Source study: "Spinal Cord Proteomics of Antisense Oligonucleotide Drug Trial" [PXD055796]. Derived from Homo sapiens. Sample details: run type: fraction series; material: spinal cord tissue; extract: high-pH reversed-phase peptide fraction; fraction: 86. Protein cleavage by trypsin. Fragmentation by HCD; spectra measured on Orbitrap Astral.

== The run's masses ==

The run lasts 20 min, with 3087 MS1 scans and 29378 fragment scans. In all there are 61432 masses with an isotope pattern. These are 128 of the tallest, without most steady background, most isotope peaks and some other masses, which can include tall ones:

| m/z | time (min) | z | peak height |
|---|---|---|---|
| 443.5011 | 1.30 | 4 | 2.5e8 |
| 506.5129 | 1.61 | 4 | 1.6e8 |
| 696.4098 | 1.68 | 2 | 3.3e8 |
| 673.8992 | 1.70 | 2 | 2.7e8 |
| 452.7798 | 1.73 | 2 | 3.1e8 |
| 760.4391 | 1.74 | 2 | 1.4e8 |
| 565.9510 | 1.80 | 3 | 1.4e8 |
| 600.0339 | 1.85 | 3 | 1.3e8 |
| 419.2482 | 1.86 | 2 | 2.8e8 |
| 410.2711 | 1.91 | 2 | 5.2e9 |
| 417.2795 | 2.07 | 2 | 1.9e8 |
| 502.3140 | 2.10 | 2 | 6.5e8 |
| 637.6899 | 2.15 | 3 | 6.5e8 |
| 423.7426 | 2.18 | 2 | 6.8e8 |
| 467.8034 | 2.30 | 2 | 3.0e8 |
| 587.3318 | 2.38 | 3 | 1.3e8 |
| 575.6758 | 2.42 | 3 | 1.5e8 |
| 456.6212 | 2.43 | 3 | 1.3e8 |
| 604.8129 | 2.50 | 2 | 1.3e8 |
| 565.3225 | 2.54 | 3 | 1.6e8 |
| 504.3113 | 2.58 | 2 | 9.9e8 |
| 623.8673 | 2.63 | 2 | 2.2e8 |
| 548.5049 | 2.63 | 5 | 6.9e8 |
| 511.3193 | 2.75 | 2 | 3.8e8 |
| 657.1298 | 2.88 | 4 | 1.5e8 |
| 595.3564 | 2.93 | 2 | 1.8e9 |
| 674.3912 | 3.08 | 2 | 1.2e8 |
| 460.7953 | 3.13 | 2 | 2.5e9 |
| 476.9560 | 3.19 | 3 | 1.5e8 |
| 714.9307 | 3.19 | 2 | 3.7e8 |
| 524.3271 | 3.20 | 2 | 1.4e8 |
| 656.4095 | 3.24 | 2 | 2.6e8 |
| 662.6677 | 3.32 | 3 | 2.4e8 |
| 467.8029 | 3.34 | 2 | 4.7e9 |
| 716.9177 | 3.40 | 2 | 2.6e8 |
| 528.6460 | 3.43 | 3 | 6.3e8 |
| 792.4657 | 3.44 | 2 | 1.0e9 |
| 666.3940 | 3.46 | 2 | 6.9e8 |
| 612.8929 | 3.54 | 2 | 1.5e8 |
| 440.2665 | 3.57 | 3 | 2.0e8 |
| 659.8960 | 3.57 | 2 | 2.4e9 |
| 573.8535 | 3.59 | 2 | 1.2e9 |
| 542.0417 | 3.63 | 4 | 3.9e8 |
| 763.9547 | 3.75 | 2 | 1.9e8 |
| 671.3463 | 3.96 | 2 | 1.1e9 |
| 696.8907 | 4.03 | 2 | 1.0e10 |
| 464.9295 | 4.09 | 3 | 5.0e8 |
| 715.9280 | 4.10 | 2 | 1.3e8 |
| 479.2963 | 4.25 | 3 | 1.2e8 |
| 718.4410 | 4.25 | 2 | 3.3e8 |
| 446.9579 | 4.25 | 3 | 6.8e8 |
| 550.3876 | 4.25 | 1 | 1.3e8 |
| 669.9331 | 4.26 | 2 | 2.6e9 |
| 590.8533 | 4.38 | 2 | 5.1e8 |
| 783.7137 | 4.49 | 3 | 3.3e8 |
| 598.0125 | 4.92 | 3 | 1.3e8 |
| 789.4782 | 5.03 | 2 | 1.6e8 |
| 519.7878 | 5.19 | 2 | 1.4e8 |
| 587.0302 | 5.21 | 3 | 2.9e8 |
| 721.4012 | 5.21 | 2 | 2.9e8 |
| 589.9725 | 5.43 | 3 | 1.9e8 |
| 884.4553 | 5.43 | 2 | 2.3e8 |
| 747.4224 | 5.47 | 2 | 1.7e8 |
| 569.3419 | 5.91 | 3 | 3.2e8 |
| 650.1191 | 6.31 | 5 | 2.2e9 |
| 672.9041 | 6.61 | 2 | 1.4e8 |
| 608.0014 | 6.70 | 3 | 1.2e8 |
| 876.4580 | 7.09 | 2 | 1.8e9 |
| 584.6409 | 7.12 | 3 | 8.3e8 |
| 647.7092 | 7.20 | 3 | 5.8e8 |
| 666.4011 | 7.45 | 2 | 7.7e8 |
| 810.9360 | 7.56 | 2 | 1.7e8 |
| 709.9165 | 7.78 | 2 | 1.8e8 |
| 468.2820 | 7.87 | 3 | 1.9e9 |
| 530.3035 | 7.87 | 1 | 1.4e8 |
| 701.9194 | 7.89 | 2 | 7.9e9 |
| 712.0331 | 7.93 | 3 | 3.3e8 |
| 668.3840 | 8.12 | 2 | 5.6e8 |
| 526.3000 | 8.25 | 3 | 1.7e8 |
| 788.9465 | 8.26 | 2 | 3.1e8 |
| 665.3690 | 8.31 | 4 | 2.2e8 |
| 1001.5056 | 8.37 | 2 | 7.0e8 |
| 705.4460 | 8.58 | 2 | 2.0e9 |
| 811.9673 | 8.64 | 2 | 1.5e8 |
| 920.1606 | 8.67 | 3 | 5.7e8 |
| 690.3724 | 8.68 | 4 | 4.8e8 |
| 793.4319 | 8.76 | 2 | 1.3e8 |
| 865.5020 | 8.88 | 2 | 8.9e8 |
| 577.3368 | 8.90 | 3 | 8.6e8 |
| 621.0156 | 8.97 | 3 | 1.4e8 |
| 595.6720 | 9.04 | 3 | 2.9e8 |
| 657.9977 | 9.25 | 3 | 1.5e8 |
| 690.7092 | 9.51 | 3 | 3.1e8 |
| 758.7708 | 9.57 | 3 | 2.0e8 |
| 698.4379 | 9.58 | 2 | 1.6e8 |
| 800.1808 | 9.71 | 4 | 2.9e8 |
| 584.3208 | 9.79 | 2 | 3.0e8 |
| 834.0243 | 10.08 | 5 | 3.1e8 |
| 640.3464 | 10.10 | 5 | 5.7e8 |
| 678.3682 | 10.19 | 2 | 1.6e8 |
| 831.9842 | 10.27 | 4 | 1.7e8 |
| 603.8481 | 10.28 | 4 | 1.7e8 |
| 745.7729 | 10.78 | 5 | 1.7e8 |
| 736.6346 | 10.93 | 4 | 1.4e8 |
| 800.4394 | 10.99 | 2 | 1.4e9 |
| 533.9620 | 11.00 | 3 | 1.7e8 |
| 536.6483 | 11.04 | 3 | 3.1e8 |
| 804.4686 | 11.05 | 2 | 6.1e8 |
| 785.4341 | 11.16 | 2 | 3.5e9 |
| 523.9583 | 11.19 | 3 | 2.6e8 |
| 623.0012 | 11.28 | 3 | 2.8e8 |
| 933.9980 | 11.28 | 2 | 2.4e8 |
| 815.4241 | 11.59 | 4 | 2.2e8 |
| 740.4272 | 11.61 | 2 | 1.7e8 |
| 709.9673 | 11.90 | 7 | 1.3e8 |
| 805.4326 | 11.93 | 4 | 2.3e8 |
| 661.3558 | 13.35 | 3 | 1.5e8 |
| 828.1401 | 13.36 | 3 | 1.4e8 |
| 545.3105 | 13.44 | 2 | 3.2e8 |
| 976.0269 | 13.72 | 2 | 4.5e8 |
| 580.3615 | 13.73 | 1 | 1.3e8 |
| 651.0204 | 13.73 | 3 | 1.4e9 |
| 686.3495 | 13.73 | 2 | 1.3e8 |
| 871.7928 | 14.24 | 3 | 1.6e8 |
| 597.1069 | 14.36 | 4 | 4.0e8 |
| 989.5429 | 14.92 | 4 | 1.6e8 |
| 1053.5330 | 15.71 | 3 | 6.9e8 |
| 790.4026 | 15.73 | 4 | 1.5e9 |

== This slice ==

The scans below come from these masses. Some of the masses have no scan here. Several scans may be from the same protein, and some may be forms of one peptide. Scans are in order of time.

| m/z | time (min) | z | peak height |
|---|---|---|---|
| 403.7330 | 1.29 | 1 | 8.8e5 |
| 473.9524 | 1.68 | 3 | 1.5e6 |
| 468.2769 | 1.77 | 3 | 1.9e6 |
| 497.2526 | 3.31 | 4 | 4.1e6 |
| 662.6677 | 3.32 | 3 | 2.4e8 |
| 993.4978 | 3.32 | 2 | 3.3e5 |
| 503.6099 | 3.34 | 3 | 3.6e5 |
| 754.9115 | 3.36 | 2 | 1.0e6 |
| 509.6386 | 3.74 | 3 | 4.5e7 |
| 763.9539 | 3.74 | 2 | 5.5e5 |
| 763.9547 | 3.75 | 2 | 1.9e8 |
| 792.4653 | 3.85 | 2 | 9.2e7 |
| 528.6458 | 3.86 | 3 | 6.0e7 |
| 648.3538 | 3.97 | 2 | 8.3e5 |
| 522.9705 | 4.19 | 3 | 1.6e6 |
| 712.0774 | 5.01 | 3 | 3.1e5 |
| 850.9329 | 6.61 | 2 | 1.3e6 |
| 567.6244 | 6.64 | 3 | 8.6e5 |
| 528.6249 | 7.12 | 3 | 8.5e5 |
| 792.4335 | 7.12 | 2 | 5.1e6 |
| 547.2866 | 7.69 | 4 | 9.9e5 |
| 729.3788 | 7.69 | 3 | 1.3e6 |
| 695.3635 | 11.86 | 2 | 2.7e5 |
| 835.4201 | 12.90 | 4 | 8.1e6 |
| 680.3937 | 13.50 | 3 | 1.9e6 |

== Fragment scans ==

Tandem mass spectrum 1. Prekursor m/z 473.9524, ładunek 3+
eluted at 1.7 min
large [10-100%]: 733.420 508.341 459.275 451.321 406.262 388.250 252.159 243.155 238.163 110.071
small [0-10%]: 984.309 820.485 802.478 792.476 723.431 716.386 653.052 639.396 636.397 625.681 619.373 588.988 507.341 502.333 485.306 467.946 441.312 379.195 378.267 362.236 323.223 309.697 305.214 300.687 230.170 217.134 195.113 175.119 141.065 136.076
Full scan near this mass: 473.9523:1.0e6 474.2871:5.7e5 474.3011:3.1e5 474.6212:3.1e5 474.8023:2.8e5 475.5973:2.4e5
Assignment: [+304.2071]-TPPPSQGK[+304.2071] - almost certain
Labelled peaks:
int PP 195.11
cleaved tag 305.21
a1 378.27
int PPPS 379.20
b1 406.26
y1 451.32
y6^2 459.28
parent-H2O^3 467.95
b2-H2O 485.31
y2 508.34
y3-NH3 619.37
y3 636.40
y4 723.43
y5-H2O 802.48
y5 820.49

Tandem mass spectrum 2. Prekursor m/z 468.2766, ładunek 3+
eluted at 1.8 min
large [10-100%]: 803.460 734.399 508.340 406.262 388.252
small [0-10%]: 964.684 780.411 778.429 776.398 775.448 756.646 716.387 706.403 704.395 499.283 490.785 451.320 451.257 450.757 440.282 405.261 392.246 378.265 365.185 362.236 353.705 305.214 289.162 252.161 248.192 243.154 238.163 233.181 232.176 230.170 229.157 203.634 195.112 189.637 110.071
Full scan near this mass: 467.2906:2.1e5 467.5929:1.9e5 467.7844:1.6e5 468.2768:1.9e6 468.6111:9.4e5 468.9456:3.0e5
Against scan 1, the neutral mass is about 17.03 Da lighter. Recurring here: scan 1's b1, y1 and y2. Shifted by that mass, divided by the ion's charge: scan 1's y4 to 706.40, y5 to 803.46, y6^2 to 450.76.
Assignment: [+304.2071]-TPPPSQ[-17.0265]GK[+304.2071] - more likely than not
Labelled peaks:
int PP 195.11
cleaved tag 305.21
y4^2 353.71
a1 378.27
b1 406.26
y6^2 450.76
y6^2 isotope 451.26
y1 451.32
y7^2 499.28
y2 508.34
y4 706.40
y5 803.46

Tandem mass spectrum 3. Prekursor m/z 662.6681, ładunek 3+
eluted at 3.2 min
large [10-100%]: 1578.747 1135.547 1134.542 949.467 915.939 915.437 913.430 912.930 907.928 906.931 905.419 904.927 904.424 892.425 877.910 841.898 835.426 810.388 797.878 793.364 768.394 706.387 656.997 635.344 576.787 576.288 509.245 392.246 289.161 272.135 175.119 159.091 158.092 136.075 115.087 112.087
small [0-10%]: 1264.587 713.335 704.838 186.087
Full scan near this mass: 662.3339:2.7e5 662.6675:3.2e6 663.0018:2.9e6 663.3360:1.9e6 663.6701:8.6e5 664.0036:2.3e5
Assignment: [+304.2071]-SWGAEGQRPGFGYGGR - almost certain
Labelled peaks:
immonium R-NH3 112.09
immonium Y 136.08
y1-NH3 158.09
immonium W 159.09
y1 175.12
y3-NH3 272.14
y3 289.16
b1 392.25
y5 509.25
y11^2 576.29
y11^2 isotope 576.79
b3 635.34
parent-NH3^3 657.00
y14^2 704.84
b4 706.39
y7 713.34
y8-NH3 793.36
y15^2 797.88
y8 810.39
b5 835.43
y9-NH3 949.47
y11-NH3 1134.54
y11-NH3 isotope 1135.55

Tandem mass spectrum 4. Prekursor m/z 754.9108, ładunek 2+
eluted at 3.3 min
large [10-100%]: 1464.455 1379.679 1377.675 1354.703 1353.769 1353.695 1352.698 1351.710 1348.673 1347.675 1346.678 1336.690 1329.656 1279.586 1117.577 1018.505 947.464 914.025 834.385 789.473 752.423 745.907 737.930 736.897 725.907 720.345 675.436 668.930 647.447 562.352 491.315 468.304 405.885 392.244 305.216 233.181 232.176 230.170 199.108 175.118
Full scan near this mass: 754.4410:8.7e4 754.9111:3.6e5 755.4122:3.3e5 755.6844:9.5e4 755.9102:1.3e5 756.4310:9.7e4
Assignment: [+304.2071]-SVALGGC[+57.0215]GQLSR - almost certain
Labelled peaks:
y1 175.12
cleaved tag 305.22
b1 392.24
b2 491.32
b3 562.35
b4 675.44
y6 720.35
parent-H2O^2 745.91
b6 789.47
y8 834.39
y9 947.46
y10 1018.51
y11 1117.58

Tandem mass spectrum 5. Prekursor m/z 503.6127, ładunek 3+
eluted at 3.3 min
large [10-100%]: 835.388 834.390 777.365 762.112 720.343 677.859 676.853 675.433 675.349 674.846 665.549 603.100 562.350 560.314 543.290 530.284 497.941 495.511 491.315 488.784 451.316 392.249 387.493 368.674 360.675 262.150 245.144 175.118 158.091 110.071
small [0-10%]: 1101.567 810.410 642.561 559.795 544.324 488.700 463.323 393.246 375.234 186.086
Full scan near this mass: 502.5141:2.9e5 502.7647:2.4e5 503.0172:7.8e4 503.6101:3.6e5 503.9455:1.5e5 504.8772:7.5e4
Same neutral mass as scan 4, at another charge and at about the same time. The peaks in common include that scan's b1, b2, b3, b4, y1, y6 and y8.
Assignment: [+304.2071]-SVALGGC[+57.0215]GQLSR - highly likely
Labelled peaks:
y1-NH3 158.09
y1 175.12
int GQ 186.09
y2 262.15
y6^2 360.68
y3 375.23
b1 392.25
a2 463.32
b2 491.32
y5-NH3 543.29
y5 560.31
b3 562.35
b4 675.43
y6 720.34
y7 777.37
y8 834.39

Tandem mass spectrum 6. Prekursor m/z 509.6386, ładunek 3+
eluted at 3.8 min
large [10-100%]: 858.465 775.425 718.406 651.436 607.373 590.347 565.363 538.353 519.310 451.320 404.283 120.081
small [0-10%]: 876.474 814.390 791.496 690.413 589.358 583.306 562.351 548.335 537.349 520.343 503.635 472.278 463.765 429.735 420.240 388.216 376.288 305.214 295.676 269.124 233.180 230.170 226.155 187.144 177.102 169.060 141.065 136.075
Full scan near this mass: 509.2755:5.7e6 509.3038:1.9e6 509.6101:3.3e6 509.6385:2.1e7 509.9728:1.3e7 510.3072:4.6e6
Assignment: [+304.2071]-VDAQGTLSK[+304.2071] - almost certain
Labelled peaks:
cleaved tag 305.21
a1 376.29
b1 404.28
y1 451.32
parent-H2O^3 503.64
b2 519.31
y2-H2O 520.34
y2 538.35
a3 562.35
b3 590.35
y3 651.44
a4 690.41
b4 718.41
b5 775.43
y5-H2O 791.50
b6-H2O 858.47
b6 876.47

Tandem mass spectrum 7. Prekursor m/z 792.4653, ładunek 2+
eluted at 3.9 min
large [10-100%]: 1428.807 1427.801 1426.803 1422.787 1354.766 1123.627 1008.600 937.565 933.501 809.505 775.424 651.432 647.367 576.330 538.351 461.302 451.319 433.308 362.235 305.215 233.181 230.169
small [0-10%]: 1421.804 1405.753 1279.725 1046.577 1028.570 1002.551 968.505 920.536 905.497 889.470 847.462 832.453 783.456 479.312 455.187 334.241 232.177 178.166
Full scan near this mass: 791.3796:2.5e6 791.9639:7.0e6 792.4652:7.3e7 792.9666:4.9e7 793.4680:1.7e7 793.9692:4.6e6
Relative to scan 6, the neutral mass is about 57.02 Da heavier. Recurring here: scan 6's y1, y2 and y3. Moved by the same mass: that scan's b1 to 461.30 (b2 here), b2 to 576.33 (b3 here), b3 to 647.37 (b4 here), b4 to 775.42 (b5 here), b5 to 832.45 (b6 here).
Assignment: [+304.2071]-GVDAQGTLSK[+304.2071] - almost certain
Labelled peaks:
cleaved tag 305.22
a1 334.24
b1 362.24
a2 433.31
y1 451.32
b2 461.30
y2 538.35
b3 576.33
b4 647.37
y3 651.43
b5 775.42
parent-H2O^2 783.46
y5 809.51
b6 832.45
a7 905.50
y6-NH3 920.54
b7 933.50
y6 937.57
y7 1008.60
b8-H2O 1028.57
b8 1046.58
y8 1123.63

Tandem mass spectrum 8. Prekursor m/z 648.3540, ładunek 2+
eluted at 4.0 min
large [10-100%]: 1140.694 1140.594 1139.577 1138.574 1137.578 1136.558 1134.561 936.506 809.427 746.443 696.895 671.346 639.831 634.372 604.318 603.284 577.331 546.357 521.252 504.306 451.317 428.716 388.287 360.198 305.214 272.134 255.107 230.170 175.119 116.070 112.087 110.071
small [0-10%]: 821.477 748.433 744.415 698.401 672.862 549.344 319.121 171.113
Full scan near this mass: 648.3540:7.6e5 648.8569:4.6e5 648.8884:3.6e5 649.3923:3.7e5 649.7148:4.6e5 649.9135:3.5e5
Assignment: [+304.2071]-GALFGAN[+0.9840]ANR - almost certain
Labelled peaks:
immonium R-NH3 112.09
y1 175.12
y2-NH3 272.13
cleaved tag 305.21
y3 360.20
b3 546.36
y6 603.28
parent-NH3^2 639.83
b6 821.48
b7 936.51

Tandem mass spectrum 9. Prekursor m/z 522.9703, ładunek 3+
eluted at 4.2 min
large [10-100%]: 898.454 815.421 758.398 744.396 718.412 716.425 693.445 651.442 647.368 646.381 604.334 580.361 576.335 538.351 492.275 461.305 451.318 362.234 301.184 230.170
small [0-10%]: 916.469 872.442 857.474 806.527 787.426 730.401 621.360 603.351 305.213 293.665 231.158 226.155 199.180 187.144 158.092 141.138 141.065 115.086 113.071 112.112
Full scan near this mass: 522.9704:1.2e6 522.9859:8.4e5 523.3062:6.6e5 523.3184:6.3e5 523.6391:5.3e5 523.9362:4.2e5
Compared with scan 7, the neutral mass is about 17.03 Da lighter. Shared peaks include that scan's b1, b2, b3, b4, y1, y2 and y3. Shifted by that mass: scan 7's b5 to 758.40, b6 to 815.42, b7 to 916.47.
Assignment: [+304.2071]-GVDAQ[-17.0265]GTLSK[+304.2071] - more likely than not
Labelled peaks:
cleaved tag 305.21
b1 362.23
y1 451.32
b2 461.31
y2 538.35
b3 576.34
b4 647.37
y3 651.44
a5 730.40
b5 758.40
a6 787.43
b6 815.42
b7-H2O 898.45
b7 916.47

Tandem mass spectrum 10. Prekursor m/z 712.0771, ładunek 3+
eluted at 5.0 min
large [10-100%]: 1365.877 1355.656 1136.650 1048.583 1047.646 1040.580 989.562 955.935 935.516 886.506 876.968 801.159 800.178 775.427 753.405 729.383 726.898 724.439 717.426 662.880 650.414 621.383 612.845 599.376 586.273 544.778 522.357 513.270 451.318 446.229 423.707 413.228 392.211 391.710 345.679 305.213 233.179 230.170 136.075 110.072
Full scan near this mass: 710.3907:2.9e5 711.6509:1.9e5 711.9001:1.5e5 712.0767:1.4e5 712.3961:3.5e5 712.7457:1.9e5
Assignment: [+304.2071]-RPLETPPEVVC[+57.0215]TK[+304.2071] - less likely
Labelled peaks:
cleaved tag 305.21
y1 451.32
b8^2 612.85
y7 1136.65

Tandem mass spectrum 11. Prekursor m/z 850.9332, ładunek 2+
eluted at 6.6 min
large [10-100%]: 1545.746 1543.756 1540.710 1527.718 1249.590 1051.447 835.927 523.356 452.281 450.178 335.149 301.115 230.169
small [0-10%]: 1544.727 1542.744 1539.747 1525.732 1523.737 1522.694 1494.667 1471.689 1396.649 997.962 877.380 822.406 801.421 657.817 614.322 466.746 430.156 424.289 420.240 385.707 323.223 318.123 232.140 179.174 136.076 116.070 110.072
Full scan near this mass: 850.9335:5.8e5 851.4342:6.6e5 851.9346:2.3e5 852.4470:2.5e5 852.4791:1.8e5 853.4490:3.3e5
Assignment: [+304.2071]-FVVSSLQGEDC[+57.0215]R - highly likely
Labelled peaks:
y2-NH3 318.12
y2 335.15
a1 424.29
int QGED 430.16
y3 450.18
b1 452.28
a2 523.36
y7 877.38
y9 1051.45
y11 1249.59

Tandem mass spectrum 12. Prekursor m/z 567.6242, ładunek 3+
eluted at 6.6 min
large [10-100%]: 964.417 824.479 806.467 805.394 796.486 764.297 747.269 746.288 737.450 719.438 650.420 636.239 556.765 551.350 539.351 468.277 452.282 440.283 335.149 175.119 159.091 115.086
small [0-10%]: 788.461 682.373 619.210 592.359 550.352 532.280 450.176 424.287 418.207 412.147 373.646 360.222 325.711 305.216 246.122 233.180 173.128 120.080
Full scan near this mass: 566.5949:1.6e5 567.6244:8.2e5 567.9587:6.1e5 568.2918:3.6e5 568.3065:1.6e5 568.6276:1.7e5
The same neutral mass as scan 11, at another charge and at about the same time. The peaks in common include scan 11's b1, y2 and y3.
Assignment: [+304.2071]-FVVSSLQGEDC[+57.0215]R - almost certain
Labelled peaks:
immonium F 120.08
y1 175.12
cleaved tag 305.22
y2 335.15
y6-H2O^2 373.65
a1 424.29
y3 450.18
b1 452.28
b2 551.35
y5-NH3 619.21
y5 636.24
b3 650.42
b4-H2O 719.44
b4 737.45
y6-H2O 746.29
y6-NH3 747.27
y6 764.30
a5 796.49
b5-H2O 806.47
b5 824.48
y8 964.42

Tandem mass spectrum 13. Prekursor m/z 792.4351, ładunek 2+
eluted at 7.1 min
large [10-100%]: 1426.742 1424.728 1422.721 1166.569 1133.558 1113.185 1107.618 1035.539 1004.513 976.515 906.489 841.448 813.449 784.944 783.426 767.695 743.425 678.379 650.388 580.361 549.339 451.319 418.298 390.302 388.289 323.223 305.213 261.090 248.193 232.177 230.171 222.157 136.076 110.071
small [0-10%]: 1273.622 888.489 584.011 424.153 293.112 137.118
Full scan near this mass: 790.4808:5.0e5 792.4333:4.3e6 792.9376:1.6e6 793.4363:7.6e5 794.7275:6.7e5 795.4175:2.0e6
Assignment: [+304.2071]-IMEYYEK[+304.2071] - almost certain
Labelled peaks:
immonium Y 136.08
int ME 261.09
int EY 293.11
cleaved tag 305.21
a1 390.30
b1 418.30
int MEY 424.15
y1 451.32
b2 549.34
y2 580.36
a3 650.39
b3 678.38
y3 743.43
parent-H2O^2 783.43
a4 813.45
b4 841.45
y4-H2O 888.49
y4 906.49
a5 976.52
b5 1004.51
y5 1035.54
b6 1133.56
y6 1166.57

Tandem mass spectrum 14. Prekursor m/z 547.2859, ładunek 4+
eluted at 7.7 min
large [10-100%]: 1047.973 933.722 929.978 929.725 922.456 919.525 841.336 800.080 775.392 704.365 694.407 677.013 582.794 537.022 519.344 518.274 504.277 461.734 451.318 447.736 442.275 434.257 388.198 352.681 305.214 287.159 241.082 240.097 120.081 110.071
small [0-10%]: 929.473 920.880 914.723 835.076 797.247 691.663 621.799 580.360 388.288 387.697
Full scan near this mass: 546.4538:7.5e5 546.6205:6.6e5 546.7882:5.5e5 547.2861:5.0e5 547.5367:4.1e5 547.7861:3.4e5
Assignment: [+304.2071]-HMMAFIEQEANEK[+304.2071] - almost certain
Labelled peaks:
immonium H 110.07
immonium F 120.08
b2^2 287.16
cleaved tag 305.21
b3^2 352.68
b4^2 388.20
b1 442.28
y1 451.32
b5^2 461.73
b6^2 518.27
y2 580.36
b7^2 582.79
y3 694.41
b3 704.37
b4 775.39
b5 922.46

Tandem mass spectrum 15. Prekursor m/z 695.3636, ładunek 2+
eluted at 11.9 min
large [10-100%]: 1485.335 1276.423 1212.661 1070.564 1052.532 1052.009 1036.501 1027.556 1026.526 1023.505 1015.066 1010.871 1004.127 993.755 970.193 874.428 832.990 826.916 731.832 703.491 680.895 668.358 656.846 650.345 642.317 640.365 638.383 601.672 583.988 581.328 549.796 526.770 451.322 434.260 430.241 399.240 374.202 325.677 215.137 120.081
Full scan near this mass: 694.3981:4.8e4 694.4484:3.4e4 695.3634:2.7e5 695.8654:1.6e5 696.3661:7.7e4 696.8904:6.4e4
Assignment: [+304.2071]-EFSPFGTITS - less likely
Labelled peaks:
immonium F 120.08
b1 434.26
b2 581.33
a3 640.37
b3-H2O 650.35
b3 668.36
b7-H2O 1052.53
b7 1070.56

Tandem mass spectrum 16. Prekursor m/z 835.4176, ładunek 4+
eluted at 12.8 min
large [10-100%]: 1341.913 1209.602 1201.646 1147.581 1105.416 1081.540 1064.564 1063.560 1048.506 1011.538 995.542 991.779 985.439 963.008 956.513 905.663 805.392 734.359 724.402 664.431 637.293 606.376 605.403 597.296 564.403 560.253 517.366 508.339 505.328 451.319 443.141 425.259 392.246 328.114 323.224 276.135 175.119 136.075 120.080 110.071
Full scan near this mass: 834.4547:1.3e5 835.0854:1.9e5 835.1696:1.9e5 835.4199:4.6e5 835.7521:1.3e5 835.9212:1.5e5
Assignment: [+304.2071]-C[+57.0215]GDYGGALAAYTQALGLDATPQDQ[+0.9840]AVLHR picked at isotope +1 - about even / [+304.2071]-C[+57.0215]GDYGGALAAYTQ[+0.9840]ALGLDATPQDQAVLHR picked at isotope +1 - less likely / [+304.2071]-C[+57.0215]GDYGGALAAYTQALGLDATPQDQAVLHR picked at isotope +2 - less likely / [+304.2071]-SLTQSAARSAGADSVQDSWADHFQRGQR picked at isotope +2 - less likely
Labelled peaks, assuming the first:
immonium H 110.07
immonium Y 136.08
y1 175.12
y3 425.26
b3 637.29
y6 724.40
b7 985.44
y9 1064.56
y10-H2O 1147.58

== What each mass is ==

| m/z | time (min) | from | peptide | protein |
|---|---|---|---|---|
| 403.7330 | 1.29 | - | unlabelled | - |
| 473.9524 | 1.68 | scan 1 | [+304.2071]-TPPPSQGK[+304.2071] | MBP |
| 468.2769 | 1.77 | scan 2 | [+304.2071]-TPPPSQ[-17.0265]GK[+304.2071] (uncertain) | MBP, if the peptide is right |
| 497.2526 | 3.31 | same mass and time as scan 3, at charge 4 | [+304.2071]-SWGAEGQRPGFGYGGR | MBP |
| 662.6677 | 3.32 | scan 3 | [+304.2071]-SWGAEGQRPGFGYGGR | MBP |
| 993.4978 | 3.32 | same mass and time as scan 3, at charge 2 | [+304.2071]-SWGAEGQRPGFGYGGR | MBP |
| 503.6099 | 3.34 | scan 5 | [+304.2071]-SVALGGC[+57.0215]GQLSR | FBXL15 |
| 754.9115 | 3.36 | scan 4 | [+304.2071]-SVALGGC[+57.0215]GQLSR | FBXL15 |
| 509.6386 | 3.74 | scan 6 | [+304.2071]-VDAQGTLSK[+304.2071] | MBP |
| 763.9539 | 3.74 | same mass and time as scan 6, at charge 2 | [+304.2071]-VDAQGTLSK[+304.2071] | MBP |
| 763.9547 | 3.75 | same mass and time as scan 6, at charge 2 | [+304.2071]-VDAQGTLSK[+304.2071] | MBP |
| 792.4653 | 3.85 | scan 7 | [+304.2071]-GVDAQGTLSK[+304.2071] | MBP |
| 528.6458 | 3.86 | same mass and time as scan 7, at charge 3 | [+304.2071]-GVDAQGTLSK[+304.2071] | MBP |
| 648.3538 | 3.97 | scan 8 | [+304.2071]-GALFGAN[+0.9840]ANR | ATP6V1E1 |
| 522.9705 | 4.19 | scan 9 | [+304.2071]-GVDAQ[-17.0265]GTLSK[+304.2071] (uncertain) | MBP, if the peptide is right |
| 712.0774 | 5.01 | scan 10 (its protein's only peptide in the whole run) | [+304.2071]-RPLETPPEVVC[+57.0215]TK[+304.2071] (only a guess) | NOVA2, if the peptide is right (rests on one peptide) |
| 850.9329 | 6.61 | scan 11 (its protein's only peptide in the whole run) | [+304.2071]-FVVSSLQGEDC[+57.0215]R | COMMD5 (rests on one peptide) |
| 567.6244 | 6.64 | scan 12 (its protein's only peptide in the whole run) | [+304.2071]-FVVSSLQGEDC[+57.0215]R | COMMD5 (rests on one peptide) |
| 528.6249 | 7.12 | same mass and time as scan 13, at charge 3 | [+304.2071]-IMEYYEK[+304.2071] | ATP6V1E1 (or a close relative) |
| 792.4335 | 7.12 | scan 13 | [+304.2071]-IMEYYEK[+304.2071] | ATP6V1E1 (or a close relative) |
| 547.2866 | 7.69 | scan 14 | [+304.2071]-HMMAFIEQEANEK[+304.2071] | ATP6V1E1 (or a close relative) |
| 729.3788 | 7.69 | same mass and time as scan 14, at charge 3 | [+304.2071]-HMMAFIEQEANEK[+304.2071] | ATP6V1E1 (or a close relative) |
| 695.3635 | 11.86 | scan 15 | [+304.2071]-EFSPFGTITS (only a guess) | PABPC1, if the peptide is right |
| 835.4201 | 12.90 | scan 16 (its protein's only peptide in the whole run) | [+304.2071]-C[+57.0215]GDYGGALAAYTQALGLDATPQDQ[+0.9840]AVLHR picked at isotope +1 (only a guess) | UNC45A, if the peptide is right (rests on one peptide) |
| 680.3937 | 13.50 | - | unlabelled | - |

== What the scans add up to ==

- Scans 1, 3, 6 and 7: 4 peptides of Myelin basic protein (MBP, P02686). These scans cover residues 232-239, 249-264 and 277-286 of its 304 residues. Scans 2 and 9 may belong here too.
- Scans 8, 13 and 14: 3 peptides of V-type proton ATPase subunit E 1 (ATP6V1E1, P36543). These scans cover residues 14-26, 53-59 and 213-222 of its 226 residues. 2 of the peptides could also come from a close relative.